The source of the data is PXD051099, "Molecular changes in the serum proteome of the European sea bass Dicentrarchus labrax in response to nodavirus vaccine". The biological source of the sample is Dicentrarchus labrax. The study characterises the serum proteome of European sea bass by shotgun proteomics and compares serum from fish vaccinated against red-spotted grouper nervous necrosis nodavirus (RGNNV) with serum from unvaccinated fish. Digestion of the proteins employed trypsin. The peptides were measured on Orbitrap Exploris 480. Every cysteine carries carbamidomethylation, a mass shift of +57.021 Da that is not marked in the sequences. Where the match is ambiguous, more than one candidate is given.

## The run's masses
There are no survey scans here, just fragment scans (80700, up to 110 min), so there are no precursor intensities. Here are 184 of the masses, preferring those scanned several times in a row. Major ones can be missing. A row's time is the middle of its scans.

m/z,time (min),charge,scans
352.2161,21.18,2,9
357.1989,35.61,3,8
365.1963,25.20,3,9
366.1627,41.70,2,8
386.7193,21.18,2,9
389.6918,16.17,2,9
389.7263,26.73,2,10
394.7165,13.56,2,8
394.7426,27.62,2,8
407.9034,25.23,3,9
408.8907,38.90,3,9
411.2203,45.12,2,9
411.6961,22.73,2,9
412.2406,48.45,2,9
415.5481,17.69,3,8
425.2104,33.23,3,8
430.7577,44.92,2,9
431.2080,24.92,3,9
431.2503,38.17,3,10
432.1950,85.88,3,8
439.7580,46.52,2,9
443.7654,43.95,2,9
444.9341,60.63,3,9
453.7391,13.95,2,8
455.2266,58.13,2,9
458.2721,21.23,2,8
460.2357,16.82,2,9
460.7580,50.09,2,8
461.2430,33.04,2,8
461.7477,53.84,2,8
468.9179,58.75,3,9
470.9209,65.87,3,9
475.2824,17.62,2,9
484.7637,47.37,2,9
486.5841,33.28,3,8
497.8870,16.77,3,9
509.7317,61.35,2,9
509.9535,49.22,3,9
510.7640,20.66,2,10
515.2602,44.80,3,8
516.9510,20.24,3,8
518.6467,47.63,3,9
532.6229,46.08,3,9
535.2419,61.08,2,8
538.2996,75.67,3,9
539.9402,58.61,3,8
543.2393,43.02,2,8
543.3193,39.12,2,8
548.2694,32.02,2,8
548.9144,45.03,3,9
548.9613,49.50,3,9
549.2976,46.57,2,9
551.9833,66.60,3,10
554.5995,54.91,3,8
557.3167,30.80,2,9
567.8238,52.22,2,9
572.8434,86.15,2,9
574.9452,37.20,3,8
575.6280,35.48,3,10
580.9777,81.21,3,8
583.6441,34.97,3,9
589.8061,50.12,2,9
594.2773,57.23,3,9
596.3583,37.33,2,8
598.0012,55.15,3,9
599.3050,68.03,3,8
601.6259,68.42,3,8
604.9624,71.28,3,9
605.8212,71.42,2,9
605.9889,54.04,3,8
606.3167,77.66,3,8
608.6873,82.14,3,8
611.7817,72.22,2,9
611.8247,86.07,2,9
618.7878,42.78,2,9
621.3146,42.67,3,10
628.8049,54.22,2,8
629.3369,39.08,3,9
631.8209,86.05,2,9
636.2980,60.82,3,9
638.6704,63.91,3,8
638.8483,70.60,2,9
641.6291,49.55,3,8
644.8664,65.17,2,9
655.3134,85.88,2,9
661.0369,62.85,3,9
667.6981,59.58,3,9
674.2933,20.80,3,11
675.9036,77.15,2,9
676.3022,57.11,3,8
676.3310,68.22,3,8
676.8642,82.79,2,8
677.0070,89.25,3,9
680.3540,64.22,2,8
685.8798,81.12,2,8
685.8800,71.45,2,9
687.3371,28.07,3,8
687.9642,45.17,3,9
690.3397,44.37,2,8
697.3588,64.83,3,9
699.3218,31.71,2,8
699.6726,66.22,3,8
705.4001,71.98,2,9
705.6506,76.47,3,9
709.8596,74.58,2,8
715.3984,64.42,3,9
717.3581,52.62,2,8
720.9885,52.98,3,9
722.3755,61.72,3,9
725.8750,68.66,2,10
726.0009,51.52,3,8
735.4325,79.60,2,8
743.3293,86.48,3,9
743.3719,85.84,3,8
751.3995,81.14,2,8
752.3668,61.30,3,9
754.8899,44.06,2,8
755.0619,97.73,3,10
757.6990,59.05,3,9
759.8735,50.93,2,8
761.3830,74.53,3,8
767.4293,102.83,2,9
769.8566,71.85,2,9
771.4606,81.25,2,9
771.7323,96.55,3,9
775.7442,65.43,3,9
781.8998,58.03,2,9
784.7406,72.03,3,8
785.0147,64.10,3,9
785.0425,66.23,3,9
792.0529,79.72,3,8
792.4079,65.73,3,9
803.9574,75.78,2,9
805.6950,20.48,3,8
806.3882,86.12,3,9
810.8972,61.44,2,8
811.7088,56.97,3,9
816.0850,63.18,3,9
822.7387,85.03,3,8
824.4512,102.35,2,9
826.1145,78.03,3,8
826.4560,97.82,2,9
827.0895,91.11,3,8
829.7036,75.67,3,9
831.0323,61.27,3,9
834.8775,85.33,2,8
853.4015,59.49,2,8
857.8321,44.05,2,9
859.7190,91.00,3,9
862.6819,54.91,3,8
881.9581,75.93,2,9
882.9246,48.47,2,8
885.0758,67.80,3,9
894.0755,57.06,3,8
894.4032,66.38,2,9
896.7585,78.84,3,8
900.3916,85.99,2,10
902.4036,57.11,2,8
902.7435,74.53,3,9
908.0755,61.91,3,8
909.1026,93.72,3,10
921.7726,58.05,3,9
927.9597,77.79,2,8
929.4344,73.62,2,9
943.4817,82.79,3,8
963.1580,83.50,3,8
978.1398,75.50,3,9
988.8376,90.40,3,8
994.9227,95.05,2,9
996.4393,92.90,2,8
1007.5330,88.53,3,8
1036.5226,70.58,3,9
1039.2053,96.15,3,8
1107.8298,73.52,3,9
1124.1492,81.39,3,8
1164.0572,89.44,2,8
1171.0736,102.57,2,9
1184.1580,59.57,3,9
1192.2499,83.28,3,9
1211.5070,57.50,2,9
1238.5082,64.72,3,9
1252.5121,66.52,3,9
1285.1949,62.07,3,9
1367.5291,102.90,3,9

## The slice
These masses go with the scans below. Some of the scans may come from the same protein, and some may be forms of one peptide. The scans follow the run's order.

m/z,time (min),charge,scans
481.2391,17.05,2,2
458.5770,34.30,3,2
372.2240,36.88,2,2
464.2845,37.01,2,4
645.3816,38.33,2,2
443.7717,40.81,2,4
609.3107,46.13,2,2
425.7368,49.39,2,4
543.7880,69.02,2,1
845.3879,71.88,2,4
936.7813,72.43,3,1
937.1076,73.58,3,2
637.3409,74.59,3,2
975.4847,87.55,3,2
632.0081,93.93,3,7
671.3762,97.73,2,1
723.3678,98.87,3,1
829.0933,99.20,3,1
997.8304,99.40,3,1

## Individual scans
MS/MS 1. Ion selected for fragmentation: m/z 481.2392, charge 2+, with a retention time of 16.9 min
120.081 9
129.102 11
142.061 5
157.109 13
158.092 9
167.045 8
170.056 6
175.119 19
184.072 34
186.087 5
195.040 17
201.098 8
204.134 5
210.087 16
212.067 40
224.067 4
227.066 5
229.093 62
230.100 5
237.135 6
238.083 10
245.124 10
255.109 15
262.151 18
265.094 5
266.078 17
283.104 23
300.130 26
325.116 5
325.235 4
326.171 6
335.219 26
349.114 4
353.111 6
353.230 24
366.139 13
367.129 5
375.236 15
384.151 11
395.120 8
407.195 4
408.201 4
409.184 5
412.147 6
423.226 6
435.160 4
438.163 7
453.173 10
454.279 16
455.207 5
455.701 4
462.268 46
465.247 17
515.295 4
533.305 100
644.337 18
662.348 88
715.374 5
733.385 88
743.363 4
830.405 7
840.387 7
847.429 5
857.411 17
Candidates, best first:
1. NNAEASISR: 99%
From: Complement C4B (Chido/Rodgers blood group) (LOC127366977, A0A8C4ES51)
Fragment annotation: 533.305 [y5] | 662.348 [y6] | 733.385 [y7] | 229.093 [b2] | 462.268 [y4] | 212.067 [b2-NH3] | 300.130 [b3] | 283.104 [b3-NH3] | 175.119 [y1] | 262.151 [y2] | 644.337 [y6-H2O] | 375.236 [y3] | 157.109 [y1-H2O] | 245.124 [y2-NH3] | 158.092 [y1-NH3] | 201.098 [a2] | 830.405 [y8-NH3] | 412.147 [b4-NH3] | 186.087 [int. NA] | 715.374 [y7-H2O] | 847.429 [y8] | 515.295 [y5-H2O]

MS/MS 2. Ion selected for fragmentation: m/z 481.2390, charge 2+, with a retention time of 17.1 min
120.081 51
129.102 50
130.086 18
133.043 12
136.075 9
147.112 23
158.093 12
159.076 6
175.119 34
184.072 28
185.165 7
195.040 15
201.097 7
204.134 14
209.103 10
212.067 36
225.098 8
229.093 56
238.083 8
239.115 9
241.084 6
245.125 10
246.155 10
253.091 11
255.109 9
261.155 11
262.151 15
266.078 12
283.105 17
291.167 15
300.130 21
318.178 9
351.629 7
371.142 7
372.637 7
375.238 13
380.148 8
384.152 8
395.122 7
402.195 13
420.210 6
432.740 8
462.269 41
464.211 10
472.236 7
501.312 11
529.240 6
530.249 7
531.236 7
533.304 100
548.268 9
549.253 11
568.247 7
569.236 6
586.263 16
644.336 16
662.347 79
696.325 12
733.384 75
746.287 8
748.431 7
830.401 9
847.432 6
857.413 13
Same precursor as scan 1 and at about the same time. The peaks in common include that scan's y1, y2, y3, y4, y5, y6, y7 and y8.
Candidates, best first:
1. NNAEASISR: 99%
From: Complement C4B (Chido/Rodgers blood group) (LOC127366977, A0A8C4ES51)
Fragment annotation: 533.304 [y5] | 662.347 [y6] | 733.384 [y7] | 229.093 [b2] | 462.269 [y4] | 212.067 [b2-NH3] | 175.119 [y1] | 300.130 [b3] | 283.105 [b3-NH3] | 644.336 [y6-H2O] | 262.151 [y2] | 375.238 [y3] | 158.093 [y1-NH3] | 245.125 [y2-NH3] | 830.401 [y8-NH3] | 201.097 [a2] | 472.236 [parent-H2O++] | 159.076 [int. AS] | 847.432 [y8] | 569.236 [b6-H2O]

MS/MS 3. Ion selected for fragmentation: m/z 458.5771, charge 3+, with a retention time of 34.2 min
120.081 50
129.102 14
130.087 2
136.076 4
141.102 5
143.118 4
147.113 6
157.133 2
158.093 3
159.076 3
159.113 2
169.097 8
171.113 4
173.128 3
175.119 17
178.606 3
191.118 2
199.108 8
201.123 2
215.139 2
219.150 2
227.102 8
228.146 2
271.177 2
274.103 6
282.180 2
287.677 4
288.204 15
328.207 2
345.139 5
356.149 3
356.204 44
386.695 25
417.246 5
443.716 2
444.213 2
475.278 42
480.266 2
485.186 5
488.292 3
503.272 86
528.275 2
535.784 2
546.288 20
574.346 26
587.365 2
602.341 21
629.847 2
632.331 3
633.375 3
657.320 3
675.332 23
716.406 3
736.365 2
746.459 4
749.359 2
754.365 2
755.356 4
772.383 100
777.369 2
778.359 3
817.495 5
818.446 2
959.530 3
Candidates, best first:
1. RAQFVPEEEIR: 99%
From: Complement C4B (Chido/Rodgers blood group) (LOC127366977, A0A8C4ES51)
Fragment annotation: 772.383 [y6] | 503.272 [b4] | 120.081 [immonium F] | 356.204 [b3] | 475.278 [a4] | 574.346 [a5] | 386.695 [y6++] | 675.332 [y5] | 602.341 [b5] | 546.288 [y4] | 175.119 [y1] | 288.204 [y2] | 199.108 [int. PE-CO] | 227.102 [int. PE] | 417.246 [y3] | 485.186 [int. PEEE] | 755.356 [y6-NH3] | 158.093 [y1-NH3] | 657.320 [y5-H2O] | 178.606 [b3++] | 228.146 [b2] | 328.207 [a3] | 271.177 [y2-NH3] | 528.275 [y4-H2O]
Apparently also in the isolation window: LGLESGVEVGQKR, charge 3, m/z 457.92; its peaks: 171.113 [b2] | 488.292 [y4] | 587.365 [y5] | 716.406 [y6] | 959.530 [y9]

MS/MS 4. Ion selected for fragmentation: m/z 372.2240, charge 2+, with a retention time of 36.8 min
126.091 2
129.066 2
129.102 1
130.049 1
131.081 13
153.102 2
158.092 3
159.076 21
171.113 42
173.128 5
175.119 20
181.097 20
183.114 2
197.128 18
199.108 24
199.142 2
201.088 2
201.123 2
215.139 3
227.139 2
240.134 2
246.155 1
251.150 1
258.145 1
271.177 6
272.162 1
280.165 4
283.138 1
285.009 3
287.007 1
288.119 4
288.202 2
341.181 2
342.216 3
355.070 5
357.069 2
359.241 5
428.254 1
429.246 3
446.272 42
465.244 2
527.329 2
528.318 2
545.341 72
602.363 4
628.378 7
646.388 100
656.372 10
Candidates, best first:
1. PTVSALR: 99%
From: Complement C4B (Chido/Rodgers blood group) (LOC127366977, A0A8C4ES51)
Fragment annotation: 646.388 [y6] | 545.341 [y5] | 171.113 [a2] | 446.272 [y4] | 199.108 [b2] | 159.076 [int. SA] | 181.097 [b2-H2O] | 175.119 [y1] | 131.081 [int. SA-CO] | 628.378 [y6-H2O] | 271.177 [y2-NH3] | 359.241 [y3] | 173.128 [int. TV-CO] | 280.165 [b3-H2O] | 158.092 [y1-NH3] | 429.246 [y4-NH3] | 342.216 [y3-NH3] | 527.329 [y5-H2O] | 528.318 [y5-NH3] | 288.202 [y2] | 201.123 [int. TV] | 240.134 [int. VSA-H2O] | 183.114 [int. TV-H2O] | 258.145 [int. VSA] | 272.162 [int. SAL]

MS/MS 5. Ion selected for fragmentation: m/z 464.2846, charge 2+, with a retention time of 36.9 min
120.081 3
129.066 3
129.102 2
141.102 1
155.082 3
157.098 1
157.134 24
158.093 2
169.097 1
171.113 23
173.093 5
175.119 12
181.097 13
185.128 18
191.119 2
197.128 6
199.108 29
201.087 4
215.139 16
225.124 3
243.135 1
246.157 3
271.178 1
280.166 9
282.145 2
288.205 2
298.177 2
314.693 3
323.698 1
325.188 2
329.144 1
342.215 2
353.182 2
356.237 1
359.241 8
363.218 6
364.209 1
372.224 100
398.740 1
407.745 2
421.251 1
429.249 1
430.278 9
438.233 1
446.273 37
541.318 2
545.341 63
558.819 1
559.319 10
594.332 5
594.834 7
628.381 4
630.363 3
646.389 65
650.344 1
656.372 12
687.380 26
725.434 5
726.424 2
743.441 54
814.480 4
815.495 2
Relative to scan 4, this peptide measures about 184.12 Da heavier. The peaks in common include that scan's y1, y2, y3, y4, y5 and y6.
Candidates, best first:
1. LAPTVSALR: 99%
From: Complement C4B (Chido/Rodgers blood group) (LOC127366977, A0A8C4ES51)
Fragment annotation: 372.224 [y7++] | 646.389 [y6] | 545.341 [y5] | 743.441 [y7] | 446.273 [y4] | 199.108 [int. PT] | 157.134 [a2] | 171.113 [int. PT-CO] | 185.128 [b2] | 181.097 [int. PT-H2O] | 175.119 [y1] | 280.166 [int. PTV-H2O] | 359.241 [y3] | 363.218 [y7-H2O++] | 725.434 [y7-H2O] | 814.480 [y8] | 628.381 [y6-H2O] | 314.693 [y6-H2O++] | 288.205 [y2] | 298.177 [int. PTV] | 342.215 [y3-NH3] | 407.745 [y8++] | 158.093 [y1-NH3] | 323.698 [y6++] | 141.102 [int. AP-CO] | 398.740 [y8-H2O++] | 271.178 [y2-NH3] | 169.097 [int. AP] | 429.249 [y4-NH3]

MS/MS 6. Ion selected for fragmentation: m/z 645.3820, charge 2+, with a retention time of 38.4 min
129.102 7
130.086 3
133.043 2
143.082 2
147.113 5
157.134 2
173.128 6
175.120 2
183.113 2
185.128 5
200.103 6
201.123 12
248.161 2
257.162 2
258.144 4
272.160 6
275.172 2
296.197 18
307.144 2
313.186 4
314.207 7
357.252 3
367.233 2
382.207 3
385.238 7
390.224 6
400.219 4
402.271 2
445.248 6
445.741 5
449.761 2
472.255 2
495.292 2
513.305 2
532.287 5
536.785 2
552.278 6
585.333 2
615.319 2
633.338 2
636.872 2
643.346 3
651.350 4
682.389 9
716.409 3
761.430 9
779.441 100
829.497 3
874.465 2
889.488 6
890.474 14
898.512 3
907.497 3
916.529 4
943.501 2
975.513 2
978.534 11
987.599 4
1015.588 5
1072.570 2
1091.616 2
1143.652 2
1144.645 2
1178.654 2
Candidates, best first:
1. RPVSYLLSVQK: 90%
From: Complement C4B (Chido/Rodgers blood group) (LOC127366977, A0A8C4ES51)
Fragment annotation: 129.102 [y1-H2O] | 147.113 [y1] | 1015.588 [b9] | 987.599 [a9] | 258.144 [y2-NH3] | 916.529 [b8] | 829.497 [b7] | 130.086 [y1-NH3] | 898.512 [b8-H2O] | 716.409 [b6] | 257.162 [y2-H2O] | 1143.652 [b10] | 275.172 [y2] | 449.761 [b8-H2O++] | 636.872 [parent-NH3++]

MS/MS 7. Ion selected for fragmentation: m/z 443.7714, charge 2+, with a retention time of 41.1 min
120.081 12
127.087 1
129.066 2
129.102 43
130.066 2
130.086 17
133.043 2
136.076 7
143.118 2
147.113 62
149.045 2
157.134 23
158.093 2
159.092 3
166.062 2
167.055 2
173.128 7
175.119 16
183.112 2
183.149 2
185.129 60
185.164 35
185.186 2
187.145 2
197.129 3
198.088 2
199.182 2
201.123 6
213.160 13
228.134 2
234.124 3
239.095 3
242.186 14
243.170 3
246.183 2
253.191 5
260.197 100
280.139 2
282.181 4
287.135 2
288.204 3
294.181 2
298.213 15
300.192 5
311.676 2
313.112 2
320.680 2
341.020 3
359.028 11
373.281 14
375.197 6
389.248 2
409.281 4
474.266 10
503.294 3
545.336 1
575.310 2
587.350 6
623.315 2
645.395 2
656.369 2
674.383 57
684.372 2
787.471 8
Candidates, best first:
1. VLSLVAER: 99%
From: Complement C4B (Chido/Rodgers blood group) (LOC127366977, A0A8C4ES51)
Fragment annotation: 674.383 [y6] | 185.164 [a2] | 175.119 [y1] | 213.160 [b2] | 474.266 [y4] | 787.471 [y7] | 375.197 [y3] | 587.350 [y5] | 300.192 [b3] | 282.181 [b3-H2O] | 158.093 [y1-NH3] | 287.135 [y2-NH3] | 294.181 [y5++] | 656.369 [y6-H2O]

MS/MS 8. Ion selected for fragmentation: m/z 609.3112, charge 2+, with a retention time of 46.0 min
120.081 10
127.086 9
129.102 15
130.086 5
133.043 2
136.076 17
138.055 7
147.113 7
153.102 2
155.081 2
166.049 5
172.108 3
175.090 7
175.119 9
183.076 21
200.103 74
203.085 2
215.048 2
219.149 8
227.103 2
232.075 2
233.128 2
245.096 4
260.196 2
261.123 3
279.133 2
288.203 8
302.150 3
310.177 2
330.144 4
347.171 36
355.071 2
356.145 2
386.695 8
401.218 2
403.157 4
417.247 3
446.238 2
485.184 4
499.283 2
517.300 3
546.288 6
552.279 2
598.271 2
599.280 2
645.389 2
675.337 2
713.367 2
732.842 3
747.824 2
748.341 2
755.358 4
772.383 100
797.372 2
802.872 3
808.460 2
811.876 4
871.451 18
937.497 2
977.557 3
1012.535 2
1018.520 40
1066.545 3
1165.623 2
Compared with scan 3, this peptide measures about 156.10 Da lighter. The peaks in common include scan 3's y1, y2, y3, y4, y5, y6 and y6++. Shifted by that mass: that scan's b3 to 200.103 (b2 here), b4 to 347.171 (b3 here), b5 to 446.238 (b4 here).
Candidates, best first:
1. AQFVPEEEIR: 99%
From: Complement C4B (Chido/Rodgers blood group) (LOC127366977, A0A8C4ES51)
Fragment annotation: 772.383 [y6] | 200.103 [b2] | 1018.520 [y8] | 347.171 [b3] | 183.076 [b2-NH3] | 871.451 [y7] | 120.081 [immonium F] | 175.119 [y1] | 288.203 [y2] | 386.695 [y6++] | 546.288 [y4] | 755.358 [y6-NH3] | 330.144 [b3-NH3] | 485.184 [int. PEEE] | 417.247 [y3] | 172.108 [a2] | 675.337 [y5] | 446.238 [b4] | 227.103 [int. PE] | 356.145 [int. PEE] | 598.271 [int. PEEEI]

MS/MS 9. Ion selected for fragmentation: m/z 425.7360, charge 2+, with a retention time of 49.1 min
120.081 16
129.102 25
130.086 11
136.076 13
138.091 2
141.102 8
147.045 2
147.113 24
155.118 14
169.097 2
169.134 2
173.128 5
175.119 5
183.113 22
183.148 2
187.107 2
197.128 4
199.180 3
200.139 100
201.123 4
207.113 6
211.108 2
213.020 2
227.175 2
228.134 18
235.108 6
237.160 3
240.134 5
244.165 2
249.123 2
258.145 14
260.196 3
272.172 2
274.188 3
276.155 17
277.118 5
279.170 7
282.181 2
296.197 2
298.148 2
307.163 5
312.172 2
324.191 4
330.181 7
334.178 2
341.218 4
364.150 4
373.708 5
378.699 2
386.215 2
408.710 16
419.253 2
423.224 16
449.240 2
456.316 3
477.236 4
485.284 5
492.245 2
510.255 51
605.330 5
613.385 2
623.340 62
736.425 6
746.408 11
Candidates, best first:
1. NLLSFEK: 99%
From: Complement C4B (Chido/Rodgers blood group) (LOC127366977, A0A8C4ES51)
Fragment annotation: 200.139 [a2] | 623.340 [y5] | 510.255 [y4] | 129.102 [y1-H2O] | 147.113 [y1] | 183.113 [int. LS-H2O] | 228.134 [b2] | 276.155 [y2] | 120.081 [immonium F] | 423.224 [y3] | 258.145 [y2-H2O] | 130.086 [y1-NH3] | 235.108 [int. SF] | 736.425 [y6] | 207.113 [int. SF-CO] | 173.128 [int. LS-CO] | 277.118 [int. FE] | 605.330 [y5-H2O] | 201.123 [int. LS] | 477.236 [int. LSFE] | 364.150 [int. SFE] | 341.218 [b3] | 324.191 [b3-NH3] | 199.180 [int. LL-CO] | 492.245 [y4-H2O] | 249.123 [int. FE-CO] | 227.175 [int. LL] | 211.108 [b2-NH3] | 312.172 [y5++]

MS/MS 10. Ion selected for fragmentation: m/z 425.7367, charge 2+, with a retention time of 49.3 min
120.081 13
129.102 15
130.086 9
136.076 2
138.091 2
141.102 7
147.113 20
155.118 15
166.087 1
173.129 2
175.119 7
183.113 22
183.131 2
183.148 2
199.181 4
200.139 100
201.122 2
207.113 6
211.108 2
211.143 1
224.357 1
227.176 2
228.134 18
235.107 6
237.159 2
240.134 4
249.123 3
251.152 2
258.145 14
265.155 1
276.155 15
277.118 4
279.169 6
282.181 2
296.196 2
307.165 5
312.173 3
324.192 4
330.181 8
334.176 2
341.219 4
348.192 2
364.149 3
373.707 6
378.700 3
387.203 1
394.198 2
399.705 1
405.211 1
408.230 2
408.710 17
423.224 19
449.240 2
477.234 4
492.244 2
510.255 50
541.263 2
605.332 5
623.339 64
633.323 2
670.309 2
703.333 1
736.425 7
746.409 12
Same precursor as scan 9 and at about the same time. Shared peaks include scan 9's b3, y1, y2, y3, y4, y5, y5++ and y6.
Candidates, best first:
1. NLLSFEK: 99%
From: Complement C4B (Chido/Rodgers blood group) (LOC127366977, A0A8C4ES51)
Fragment annotation: 200.139 [a2] | 623.339 [y5] | 510.255 [y4] | 183.113 [int. LS-H2O] | 147.113 [y1] | 423.224 [y3] | 228.134 [b2] | 276.155 [y2] | 129.102 [y1-H2O] | 258.145 [y2-H2O] | 120.081 [immonium F] | 130.086 [y1-NH3] | 330.181 [int. LSF-H2O] | 736.425 [y6] | 235.107 [int. SF] | 207.113 [int. SF-CO] | 605.332 [y5-H2O] | 199.181 [int. LL-CO] | 341.219 [b3] | 324.192 [b3-NH3] | 477.234 [int. LSFE] | 277.118 [int. FE] | 364.149 [int. SFE] | 312.173 [y5++] | 249.123 [int. FE-CO] | 173.129 [int. LS-CO] | 348.192 [int. LSF] | 201.122 [int. LS] | 227.176 [int. LL] | 492.244 [y4-H2O] | 211.108 [b2-NH3] | 405.211 [y3-H2O]

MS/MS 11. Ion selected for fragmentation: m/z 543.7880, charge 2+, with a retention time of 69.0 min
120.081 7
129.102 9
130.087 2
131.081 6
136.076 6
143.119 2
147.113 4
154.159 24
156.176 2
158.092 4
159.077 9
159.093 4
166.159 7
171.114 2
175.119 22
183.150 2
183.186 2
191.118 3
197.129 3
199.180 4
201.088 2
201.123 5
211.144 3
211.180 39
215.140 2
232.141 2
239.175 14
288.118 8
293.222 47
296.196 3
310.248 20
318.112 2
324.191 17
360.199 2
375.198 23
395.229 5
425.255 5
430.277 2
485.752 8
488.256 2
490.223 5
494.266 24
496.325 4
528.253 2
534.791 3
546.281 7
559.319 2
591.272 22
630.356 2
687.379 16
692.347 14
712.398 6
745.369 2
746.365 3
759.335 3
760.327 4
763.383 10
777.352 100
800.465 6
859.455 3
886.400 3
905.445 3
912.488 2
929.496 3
Candidates, best first:
1. (pyro)-QIVAFGQQGR: 99%
From: Complement C4B (Chido/Rodgers blood group) (LOC127366977, A0A8C4ES51)
Fragment annotation: 175.119 [y1] | 324.191 [b3] | 692.347 [y6] | 763.383 [y7] | 120.081 [immonium F] | 395.229 [b4] | 158.092 [y1-NH3] | 197.129 [a2] | 296.196 [a3] | 232.141 [y2] | 360.199 [y3] | 528.253 [y5-NH3] | 488.256 [y4]
Apparently also in the isolation window: SAEIGAEALAR, charge 2, m/z 544.29; its peaks: 159.077 [b2] | 288.118 [b3] | 430.277 [y4] | 559.319 [y5] | 630.356 [y6] | 687.379 [y7] | 800.465 [y8]

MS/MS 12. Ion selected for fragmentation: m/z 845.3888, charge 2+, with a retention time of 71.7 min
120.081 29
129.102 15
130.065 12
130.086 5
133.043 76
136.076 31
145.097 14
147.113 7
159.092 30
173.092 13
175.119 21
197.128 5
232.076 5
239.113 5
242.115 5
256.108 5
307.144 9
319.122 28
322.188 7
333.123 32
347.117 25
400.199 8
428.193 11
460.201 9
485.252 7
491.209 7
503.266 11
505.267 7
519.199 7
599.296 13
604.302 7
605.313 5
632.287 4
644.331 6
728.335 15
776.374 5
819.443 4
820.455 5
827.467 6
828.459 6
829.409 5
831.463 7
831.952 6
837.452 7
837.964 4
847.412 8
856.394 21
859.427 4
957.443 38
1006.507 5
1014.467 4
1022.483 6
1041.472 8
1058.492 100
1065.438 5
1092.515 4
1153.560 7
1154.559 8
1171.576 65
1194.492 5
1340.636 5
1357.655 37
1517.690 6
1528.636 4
Candidates, best first:
1. TACWLTTQENYFR: 99%
From: Complement C4B (Chido/Rodgers blood group) (LOC127366977, A0A8C4ES51)
Fragment annotation: 1058.492 [y8] | 133.043 [immonium C(cam)] | 1171.576 [y9] | 957.443 [y7] | 1357.655 [y10] | 333.123 [b3] | 136.076 [immonium Y] | 159.092 [immonium W] | 120.081 [immonium F] | 319.122 [int. CW-CO] | 347.117 [int. CW] | 175.119 [y1] | 856.394 [y6] | 728.335 [y5] | 145.097 [a2] | 599.296 [y4] | 173.092 [b2] | 460.201 [int. CWL] | 1041.472 [y8-NH3] | 1154.559 [y9-NH3] | 485.252 [y3] | 1153.560 [y9-H2O] | 322.188 [y2] | 491.209 [a4] | 519.199 [b4] | 1517.690 [y11] | 232.076 [int. AC] | 1340.636 [y10-NH3] | 632.287 [b5]

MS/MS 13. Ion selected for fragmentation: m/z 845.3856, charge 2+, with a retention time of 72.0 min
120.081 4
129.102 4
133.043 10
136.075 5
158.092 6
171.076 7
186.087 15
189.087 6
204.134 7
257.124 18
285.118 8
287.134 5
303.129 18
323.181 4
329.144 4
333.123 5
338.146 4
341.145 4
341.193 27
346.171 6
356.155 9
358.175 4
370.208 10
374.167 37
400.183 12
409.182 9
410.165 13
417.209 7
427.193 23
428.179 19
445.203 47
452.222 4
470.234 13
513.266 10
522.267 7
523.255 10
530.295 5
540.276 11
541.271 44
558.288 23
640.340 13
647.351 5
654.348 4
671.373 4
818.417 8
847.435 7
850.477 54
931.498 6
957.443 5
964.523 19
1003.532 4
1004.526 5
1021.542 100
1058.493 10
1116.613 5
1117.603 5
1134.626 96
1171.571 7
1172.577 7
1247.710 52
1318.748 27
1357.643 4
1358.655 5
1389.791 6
Same precursor as scan 12 and at about the same time. Shared peaks include that scan's b3, y7, y8, y9 and y10.
Candidates, best first:
1. TACWLTTQENYFR: 90%
From: Complement C4B (Chido/Rodgers blood group) (LOC127366977, A0A8C4ES51)
Fragment annotation: 1058.493 [y8] | 133.043 [immonium C(cam)] | 1172.577 [y9 isotope] | 1171.571 [y9] | 158.092 [y1-NH3] | 136.075 [immonium Y] | 333.123 [b3] | 1358.655 [y10 isotope] | 957.443 [y7] | 1357.643 [y10] | 120.081 [immonium F]

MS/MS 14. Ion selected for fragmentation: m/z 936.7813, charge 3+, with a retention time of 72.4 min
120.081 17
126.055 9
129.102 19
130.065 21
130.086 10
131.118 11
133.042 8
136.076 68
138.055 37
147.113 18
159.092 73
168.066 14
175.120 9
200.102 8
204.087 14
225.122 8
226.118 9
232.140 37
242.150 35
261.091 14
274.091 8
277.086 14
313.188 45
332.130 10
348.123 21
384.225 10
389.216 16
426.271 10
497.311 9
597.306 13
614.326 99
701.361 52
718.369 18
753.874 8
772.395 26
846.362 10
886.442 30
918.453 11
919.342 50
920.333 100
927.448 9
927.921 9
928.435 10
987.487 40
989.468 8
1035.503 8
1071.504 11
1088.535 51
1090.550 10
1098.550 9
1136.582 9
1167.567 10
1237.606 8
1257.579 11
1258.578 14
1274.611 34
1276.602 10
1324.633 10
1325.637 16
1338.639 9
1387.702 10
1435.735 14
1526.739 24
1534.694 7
Candidates, best first:
1. LQALATEAENGCYLWTTNASPQNQK: 99%
From: Complement C4B (Chido/Rodgers blood group) (LOC127366977, A0A8C4ES51)
Fragment annotation: 614.326 [y5] | 159.092 [immonium W] | 136.076 [immonium Y] | 701.361 [y6] | 1088.535 [y10] | 313.188 [b3] | 987.487 [y9] | 242.150 [b2] | 1274.611 [y11] | 886.442 [y8] | 772.395 [y7] | 129.102 [y1-H2O] | 147.113 [y1] | 389.216 [y3] | 1258.578 [b12] | 597.306 [y5-NH3] | 1257.579 [y11-NH3] | 1071.504 [y10-NH3] | 130.086 [y1-NH3] | 1387.702 [y12] | 384.225 [int. QALA] | 426.271 [b4] | 497.311 [b5] | 1098.550 [b11] | 226.118 [int. PQ] | 133.042 [immonium C(cam)] | 225.122 [b2-NH3] | 200.102 [int. QA]

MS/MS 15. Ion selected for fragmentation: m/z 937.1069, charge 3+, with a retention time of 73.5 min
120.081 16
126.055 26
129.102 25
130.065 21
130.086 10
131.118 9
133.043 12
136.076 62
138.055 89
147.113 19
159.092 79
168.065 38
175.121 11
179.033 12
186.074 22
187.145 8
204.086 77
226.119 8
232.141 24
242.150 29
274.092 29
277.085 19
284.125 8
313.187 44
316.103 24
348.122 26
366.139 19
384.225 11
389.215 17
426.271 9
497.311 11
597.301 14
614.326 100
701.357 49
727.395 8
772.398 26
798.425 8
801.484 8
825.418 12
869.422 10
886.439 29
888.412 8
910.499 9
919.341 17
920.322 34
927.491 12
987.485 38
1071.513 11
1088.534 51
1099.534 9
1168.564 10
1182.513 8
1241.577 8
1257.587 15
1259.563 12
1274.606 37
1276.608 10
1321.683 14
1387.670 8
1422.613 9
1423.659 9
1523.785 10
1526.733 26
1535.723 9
Against scan 14, this peptide measures about 0.98 Da heavier. The peaks in common include that scan's y3, y5, y6, y7, y8, y9, y10 and y11. Shifted by that mass: scan 14's b11 to 1099.534, b12 to 1259.563.
Candidates, best first:
1. LQALATEAEN(deam)GCYLWTTNASPQNQK: 95%
From: Complement C4B (Chido/Rodgers blood group) (LOC127366977, A0A8C4ES51)
Fragment annotation: 614.326 [y5] | 159.092 [immonium W] | 136.076 [immonium Y] | 1088.534 [y10] | 701.357 [y6] | 313.187 [b3] | 987.485 [y9] | 1274.606 [y11] | 886.439 [y8] | 242.150 [b2] | 772.398 [y7] | 129.102 [y1-H2O] | 147.113 [y1] | 389.215 [y3] | 1257.587 [y11-NH3] | 597.301 [y5-NH3] | 927.491 [b9] | 133.043 [immonium C(cam)] | 1259.563 [b12] | 384.225 [int. QALA] | 1071.513 [y10-NH3] | 497.311 [b5] | 130.086 [y1-NH3] | 869.422 [y8-NH3] | 1422.613 [b13] | 1099.534 [b11] | 426.271 [b4] | 1535.723 [b14] | 727.395 [b7] | 798.425 [b8] | 1387.670 [y12] | 226.119 [int. PQ]

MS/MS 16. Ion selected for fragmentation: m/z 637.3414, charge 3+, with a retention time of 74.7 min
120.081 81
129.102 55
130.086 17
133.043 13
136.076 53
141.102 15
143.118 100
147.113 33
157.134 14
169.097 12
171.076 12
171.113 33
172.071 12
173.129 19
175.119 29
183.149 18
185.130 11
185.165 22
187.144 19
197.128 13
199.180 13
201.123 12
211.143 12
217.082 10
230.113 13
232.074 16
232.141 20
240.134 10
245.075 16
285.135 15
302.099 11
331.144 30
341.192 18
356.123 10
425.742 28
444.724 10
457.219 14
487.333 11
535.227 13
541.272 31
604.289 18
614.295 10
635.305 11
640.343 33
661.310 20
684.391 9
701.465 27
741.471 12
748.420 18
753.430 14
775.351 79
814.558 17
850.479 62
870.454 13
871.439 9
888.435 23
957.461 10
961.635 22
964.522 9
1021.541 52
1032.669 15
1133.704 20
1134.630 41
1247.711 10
Candidates, best first:
1. GIDEGASM(ox)TAFITLALKR: 99%
From: Complement C4B (Chido/Rodgers blood group) (LOC127366977, A0A8C4ES51)
Fragment annotation: 143.118 [a2] | 120.081 [immonium F] | 171.113 [b2] | 175.119 [y1] | 701.465 [y6] | 1133.704 [y10] | 748.420 [y14++] | 814.558 [y7] | 870.454 [y16++] | 302.099 [int. DEG] | 487.333 [y4] | 684.391 [y12++]

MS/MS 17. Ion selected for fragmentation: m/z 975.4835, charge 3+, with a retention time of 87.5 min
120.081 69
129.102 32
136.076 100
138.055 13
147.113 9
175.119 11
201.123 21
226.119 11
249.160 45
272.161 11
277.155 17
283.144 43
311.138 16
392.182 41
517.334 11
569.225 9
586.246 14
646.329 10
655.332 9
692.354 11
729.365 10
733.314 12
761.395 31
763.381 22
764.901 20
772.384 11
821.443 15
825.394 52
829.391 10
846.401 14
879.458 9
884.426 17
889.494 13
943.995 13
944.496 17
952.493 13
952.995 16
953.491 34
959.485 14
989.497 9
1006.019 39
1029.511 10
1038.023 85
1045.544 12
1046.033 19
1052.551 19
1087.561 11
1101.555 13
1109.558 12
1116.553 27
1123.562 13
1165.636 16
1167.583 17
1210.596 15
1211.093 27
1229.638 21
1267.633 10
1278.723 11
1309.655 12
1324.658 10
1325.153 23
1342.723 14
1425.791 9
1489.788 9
Candidates, best first:
1. YLDLSDQWFDLPAGTRDDALDKIEK: 90%
From: Complement C4B (Chido/Rodgers blood group) (LOC127366977, A0A8C4ES51)
Fragment annotation: 136.076 [immonium Y] | 120.081 [immonium F] | 249.160 [a2] | 392.182 [b3] | 953.491 [y17++ 2nd isotope] | 129.102 [y1-H2O] | 1211.093 [y21++ isotope] | 1325.153 [b23++] | 764.901 [y14++] | 277.155 [b2] | 944.496 [y17-NH3++ isotope] | 952.995 [y17++ isotope] | 821.443 [y15++] | 1210.596 [y21++] | 943.995 [y17-NH3++] | 952.493 [y17++] | 1045.544 [y18++] | 1109.558 [y19++] | 226.119 [int. PAG] | 517.334 [y4] | 1324.658 [y23++] | 1029.511 [y9-NH3] | 147.113 [y1]

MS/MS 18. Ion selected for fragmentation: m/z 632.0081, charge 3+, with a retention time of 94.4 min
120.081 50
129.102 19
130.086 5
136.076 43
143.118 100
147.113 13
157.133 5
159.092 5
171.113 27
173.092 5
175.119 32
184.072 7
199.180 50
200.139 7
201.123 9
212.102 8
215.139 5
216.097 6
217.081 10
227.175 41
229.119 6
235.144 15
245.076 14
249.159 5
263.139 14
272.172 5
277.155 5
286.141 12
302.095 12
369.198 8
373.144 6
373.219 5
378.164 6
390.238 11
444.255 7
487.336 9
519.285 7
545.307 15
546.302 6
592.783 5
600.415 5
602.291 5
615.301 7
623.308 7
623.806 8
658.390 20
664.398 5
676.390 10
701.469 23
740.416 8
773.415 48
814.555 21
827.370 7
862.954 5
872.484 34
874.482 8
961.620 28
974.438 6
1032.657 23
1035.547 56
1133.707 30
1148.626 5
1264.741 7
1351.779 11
Relative to scan 16, this peptide measures about 16.00 Da lighter. The peaks in common include scan 16's b2, y1, y4, y6, y7 and y10. Shifted by that mass, divided by the ion's charge: that scan's y12++ to 676.390, y14++ to 740.416.
Candidates, best first:
1. GIDEGASMTAFITLALKR: 99%
From: Complement C4B (Chido/Rodgers blood group) (LOC127366977, A0A8C4ES51)
Fragment annotation: 143.118 [a2] | 120.081 [immonium F] | 175.119 [y1] | 1133.707 [y10] | 961.620 [y8] | 171.113 [b2] | 1032.657 [y9] | 701.469 [y6] | 814.555 [y7] | 245.076 [int. DE] | 286.141 [b3] | 1351.779 [y12] | 676.390 [y12++] | 217.081 [int. DE-CO] | 487.336 [y4] | 201.123 [int. ID-CO] | 740.416 [y14++] | 1264.741 [y11] | 200.139 [y3-NH3++] | 229.119 [int. ID] | 216.097 [int. GAS] | 600.415 [y5] | 173.092 [int. TA] | 215.139 [int. IT]
Apparently also in the isolation window: ILYVDLTATPR, charge 2, m/z 631.36; its peaks: 227.175 [b2] | 272.172 [y2] | 373.219 [y3] | 390.238 [b3] | 444.255 [y4] | 545.307 [y5] | 658.390 [y6] | 773.415 [y7] | 872.484 [y8] | 1035.547 [y9] | 1148.626 [y10]

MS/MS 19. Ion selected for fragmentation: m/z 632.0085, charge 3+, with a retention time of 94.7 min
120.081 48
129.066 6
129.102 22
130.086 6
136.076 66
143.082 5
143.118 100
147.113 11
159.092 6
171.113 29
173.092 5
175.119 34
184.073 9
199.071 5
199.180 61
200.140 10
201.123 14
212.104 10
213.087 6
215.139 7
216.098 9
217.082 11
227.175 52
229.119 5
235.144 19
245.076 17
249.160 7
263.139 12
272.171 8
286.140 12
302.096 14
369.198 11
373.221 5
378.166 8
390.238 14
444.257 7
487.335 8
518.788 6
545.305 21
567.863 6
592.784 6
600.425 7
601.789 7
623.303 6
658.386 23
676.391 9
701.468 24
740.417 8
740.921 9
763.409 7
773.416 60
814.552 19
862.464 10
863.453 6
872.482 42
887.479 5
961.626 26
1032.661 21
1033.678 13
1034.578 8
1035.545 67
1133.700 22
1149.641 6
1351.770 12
Same precursor as scan 18 and at about the same time. Recurring here: that scan's y6, y7, y8, y9, y10, y12, y12++ and y14++.
Candidates, best first:
1. GIDEGASMTAFITLALKR: 99%
From: Complement C4B (Chido/Rodgers blood group) (LOC127366977, A0A8C4ES51)
Fragment annotation: 143.118 [a2] | 120.081 [immonium F] | 175.119 [y1] | 171.113 [b2] | 961.626 [y8] | 701.468 [y6] | 1133.700 [y10] | 1032.661 [y9] | 814.552 [y7] | 302.096 [int. DEG] | 1351.770 [y12] | 286.140 [b3] | 862.464 [y16++] | 200.140 [y3-NH3++] | 216.098 [int. GAS] | 676.391 [y12++] | 740.921 [y14++ isotope] | 740.417 [y14++] | 487.335 [y4] | 600.425 [y5]
Apparently also in the isolation window: ILYVDLTATPR, charge 2, m/z 631.36; its peaks: 227.175 [b2] | 272.171 [y2] | 373.221 [y3] | 390.238 [b3] | 444.257 [y4] | 545.305 [y5] | 658.386 [y6] | 773.416 [y7] | 872.482 [y8] | 1035.545 [y9]

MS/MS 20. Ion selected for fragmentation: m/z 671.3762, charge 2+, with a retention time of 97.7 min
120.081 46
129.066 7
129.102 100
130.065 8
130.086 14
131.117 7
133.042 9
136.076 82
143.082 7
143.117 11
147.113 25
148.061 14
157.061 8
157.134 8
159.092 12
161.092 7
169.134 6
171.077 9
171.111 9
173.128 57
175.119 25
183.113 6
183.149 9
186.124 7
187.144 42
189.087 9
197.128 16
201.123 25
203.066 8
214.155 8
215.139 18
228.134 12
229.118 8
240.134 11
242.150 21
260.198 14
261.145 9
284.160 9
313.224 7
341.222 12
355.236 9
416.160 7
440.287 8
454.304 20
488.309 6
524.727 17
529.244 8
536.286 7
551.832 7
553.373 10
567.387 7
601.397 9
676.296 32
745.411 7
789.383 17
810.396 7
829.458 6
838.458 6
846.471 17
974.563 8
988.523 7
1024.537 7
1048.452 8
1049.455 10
Candidates, best first:
1. VAGLIVLPTGCLE: 90%
From: Complement C4B (Chido/Rodgers blood group) (LOC127366977, A0A8C4ES51)
Fragment annotation: 676.296 [y6] | 454.304 [b5] | 789.383 [y7] | 148.061 [y1] | 228.134 [b3] | 341.222 [b4] | 143.117 [a2] | 553.373 [b6] | 261.145 [y2] | 133.042 [immonium C(cam)] | 171.111 [b2] | 313.224 [a4]

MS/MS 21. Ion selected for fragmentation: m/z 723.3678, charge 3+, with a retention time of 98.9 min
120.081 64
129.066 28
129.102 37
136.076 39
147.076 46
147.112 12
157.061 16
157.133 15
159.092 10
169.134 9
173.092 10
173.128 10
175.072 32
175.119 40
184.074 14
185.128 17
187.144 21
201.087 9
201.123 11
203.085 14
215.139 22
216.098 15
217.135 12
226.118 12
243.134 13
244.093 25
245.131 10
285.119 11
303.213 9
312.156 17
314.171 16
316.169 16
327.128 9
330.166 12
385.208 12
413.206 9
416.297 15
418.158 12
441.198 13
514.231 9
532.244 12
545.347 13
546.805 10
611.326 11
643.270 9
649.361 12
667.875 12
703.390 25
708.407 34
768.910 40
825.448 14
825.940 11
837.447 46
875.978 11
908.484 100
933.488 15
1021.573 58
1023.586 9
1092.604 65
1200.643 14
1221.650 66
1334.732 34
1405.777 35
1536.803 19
Candidates, best first:
1. SSQDTIMALEALAEYELKR: 99%
From: Complement C4B (Chido/Rodgers blood group) (LOC127366977, A0A8C4ES51)
Fragment annotation: 908.484 [y7] | 1221.650 [y10] | 1092.604 [y9] | 1021.573 [y8] | 837.447 [y6] | 147.076 [a2] | 768.910 [y13++] | 175.119 [y1] | 136.076 [immonium Y] | 1405.777 [y12] | 1334.732 [y11] | 708.407 [y5] | 175.072 [b2] | 703.390 [y12++] | 244.093 [int. QD] | 215.139 [int. TI] | 187.144 [int. TI-CO] | 1536.803 [y13] | 312.156 [int. DTI-H2O] | 185.128 [int. AL] | 314.171 [int. ALE] | 316.169 [int. IMA] | 157.061 [b2-H2O] | 933.488 [y16++] | 157.133 [int. AL-CO] | 216.098 [int. SQ] | 416.297 [y3] | 825.448 [y14++] | 203.085 [int. MA] | 243.134 [int. LE] | 545.347 [y4] | 667.875 [y11++] | 418.158 [b4] | 330.166 [int. DTI] | 217.135 [int. IM-CO] | 385.208 [int. ALEA] | 875.978 [y15++] | 611.326 [y10++] | 285.119 [b3-H2O] | 173.092 [int. EA-CO] | 245.131 [int. IM] | 546.805 [y9++] | 303.213 [y2] | 201.087 [int. EA]

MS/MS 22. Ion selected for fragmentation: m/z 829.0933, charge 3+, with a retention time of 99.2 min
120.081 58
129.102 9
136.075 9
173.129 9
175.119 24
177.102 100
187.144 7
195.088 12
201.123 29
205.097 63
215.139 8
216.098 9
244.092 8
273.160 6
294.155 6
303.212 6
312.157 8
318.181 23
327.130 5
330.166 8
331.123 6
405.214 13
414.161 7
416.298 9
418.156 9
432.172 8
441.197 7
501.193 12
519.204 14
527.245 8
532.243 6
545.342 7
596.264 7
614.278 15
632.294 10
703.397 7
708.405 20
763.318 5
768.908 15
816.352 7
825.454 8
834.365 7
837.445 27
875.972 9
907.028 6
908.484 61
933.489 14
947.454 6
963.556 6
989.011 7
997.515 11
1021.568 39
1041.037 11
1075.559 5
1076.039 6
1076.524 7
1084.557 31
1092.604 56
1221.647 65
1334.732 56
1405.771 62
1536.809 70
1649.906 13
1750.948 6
Against scan 21, the neutral mass is about 317.18 Da heavier. The peaks in common include scan 21's y10, y11, y12, y13, y13++, y14++, y15++ and y16++.
Candidates, best first:
1. GFISSQDTIMALEALAEYELKR: 99%
From: Complement C4B (Chido/Rodgers blood group) (LOC127366977, A0A8C4ES51)
Fragment annotation: 177.102 [a2] | 1536.809 [y13] | 1221.647 [y10] | 205.097 [b2] | 1405.771 [y12] | 908.484 [y7] | 120.081 [immonium F] | 1334.732 [y11] | 1092.604 [y9] | 1021.568 [y8] | 1084.557 [y19++] | 201.123 [int. IS] | 837.445 [y6] | 175.119 [y1] | 318.181 [b3] | 708.405 [y5] | 768.908 [y13++] | 933.489 [y16++] | 405.214 [b4] | 1649.906 [y14] | 1041.037 [y18++] | 997.515 [y17++] | 416.298 [y3] | 216.098 [int. SQ] | 136.075 [immonium Y] | 418.156 [int. SSQD] | 173.129 [int. IS-CO] | 875.972 [y15++] | 825.454 [y14++] | 312.157 [int. DTI-H2O] | 330.166 [int. DTI] | 215.139 [int. TI] | 432.172 [int. SQDT] | 244.092 [int. QD] | 545.342 [y4] | 187.144 [int. TI-CO] | 989.011 [y17-NH3++] | 331.123 [int. SQD] | 1076.039 [y19-NH3++] | 1750.948 [y15] | 303.212 [y2]

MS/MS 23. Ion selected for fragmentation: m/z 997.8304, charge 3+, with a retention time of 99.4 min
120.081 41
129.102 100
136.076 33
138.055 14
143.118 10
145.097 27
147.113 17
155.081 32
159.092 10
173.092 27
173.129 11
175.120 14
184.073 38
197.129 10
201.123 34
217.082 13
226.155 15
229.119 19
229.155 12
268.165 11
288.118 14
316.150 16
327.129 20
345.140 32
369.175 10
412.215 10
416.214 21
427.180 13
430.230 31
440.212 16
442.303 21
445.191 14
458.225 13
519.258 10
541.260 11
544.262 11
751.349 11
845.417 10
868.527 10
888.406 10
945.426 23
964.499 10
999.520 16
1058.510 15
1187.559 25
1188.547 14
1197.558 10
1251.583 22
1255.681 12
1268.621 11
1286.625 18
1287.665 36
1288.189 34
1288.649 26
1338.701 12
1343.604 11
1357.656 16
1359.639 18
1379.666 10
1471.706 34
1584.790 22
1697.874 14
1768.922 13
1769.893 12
Candidates, best first:
1. TADGITVETTAYALLNAVELGHTMWADK: 99%
From: Complement C4B (Chido/Rodgers blood group) (LOC127366977, A0A8C4ES51)
Fragment annotation: 129.102 [y1-H2O] | 1471.706 [y13] | 136.076 [immonium Y] | 155.081 [b2-H2O] | 345.140 [b4] | 430.230 [a5] | 173.092 [b2] | 145.097 [a2] | 1187.559 [y10] | 945.426 [y8] | 1584.790 [y14] | 327.129 [b4-H2O] | 1286.625 [y11] | 147.113 [y1] | 440.212 [b5-H2O] | 1357.656 [y12] | 316.150 [y3-NH3] | 1058.510 [y9] | 1697.874 [y15] | 288.118 [b3] | 1768.922 [y16] | 458.225 [b5] | 427.180 [int. GHTM] | 751.349 [y6] | 1268.621 [y11-H2O] | 541.260 [b6-H2O] | 519.258 [y4] | 888.406 [y7] | 159.092 [immonium W]

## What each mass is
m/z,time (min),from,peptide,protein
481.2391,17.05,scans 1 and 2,NNAEASISR,Complement C4B (Chido/Rodgers blood group) (A0A8C4ES51)
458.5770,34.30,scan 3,RAQFVPEEEIR,Complement C4B (Chido/Rodgers blood group) (A0A8C4ES51)
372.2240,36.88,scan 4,PTVSALR,Complement C4B (Chido/Rodgers blood group) (A0A8C4ES51)
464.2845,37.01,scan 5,LAPTVSALR,Complement C4B (Chido/Rodgers blood group) (A0A8C4ES51)
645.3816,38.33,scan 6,RPVSYLLSVQK,Complement C4B (Chido/Rodgers blood group) (A0A8C4ES51)
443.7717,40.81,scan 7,VLSLVAER,Complement C4B (Chido/Rodgers blood group) (A0A8C4ES51)
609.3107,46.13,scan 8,AQFVPEEEIR,Complement C4B (Chido/Rodgers blood group) (A0A8C4ES51)
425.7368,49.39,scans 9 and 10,NLLSFEK,Complement C4B (Chido/Rodgers blood group) (A0A8C4ES51)
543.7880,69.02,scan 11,(pyro)-QIVAFGQQGR,Complement C4B (Chido/Rodgers blood group) (A0A8C4ES51)
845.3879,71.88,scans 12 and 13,TACWLTTQENYFR,Complement C4B (Chido/Rodgers blood group) (A0A8C4ES51)
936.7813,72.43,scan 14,LQALATEAENGCYLWTTNASPQNQK,Complement C4B (Chido/Rodgers blood group) (A0A8C4ES51)
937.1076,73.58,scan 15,LQALATEAEN(deam)GCYLWTTNASPQNQK,Complement C4B (Chido/Rodgers blood group) (A0A8C4ES51)
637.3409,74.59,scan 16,GIDEGASM(ox)TAFITLALKR,Complement C4B (Chido/Rodgers blood group) (A0A8C4ES51)
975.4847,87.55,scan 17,YLDLSDQWFDLPAGTRDDALDKIEK,Complement C4B (Chido/Rodgers blood group) (A0A8C4ES51)
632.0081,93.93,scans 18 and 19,GIDEGASMTAFITLALKR,Complement C4B (Chido/Rodgers blood group) (A0A8C4ES51)
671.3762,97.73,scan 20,VAGLIVLPTGCLE,Complement C4B (Chido/Rodgers blood group) (A0A8C4ES51)
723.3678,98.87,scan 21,SSQDTIMALEALAEYELKR,Complement C4B (Chido/Rodgers blood group) (A0A8C4ES51)
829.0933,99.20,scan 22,GFISSQDTIMALEALAEYELKR,Complement C4B (Chido/Rodgers blood group) (A0A8C4ES51)
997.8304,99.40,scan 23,TADGITVETTAYALLNAVELGHTMWADK,Complement C4B (Chido/Rodgers blood group) (A0A8C4ES51)

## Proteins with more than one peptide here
- Scans 1, 2, 3, 4, 5, 6, 7, 8, 9, 10, 11, 12, 13, 14, 15, 16, 17, 18, 19, 20, 21, 22 and 23: 17 peptides of Complement C4B (Chido/Rodgers blood group) (LOC127366977, A0A8C4ES51). These scans cover residues 978-997, 1003-1036, 1070-1109, 1128-1145, 1154-1162 and 1204-1291 of its 1708 residues.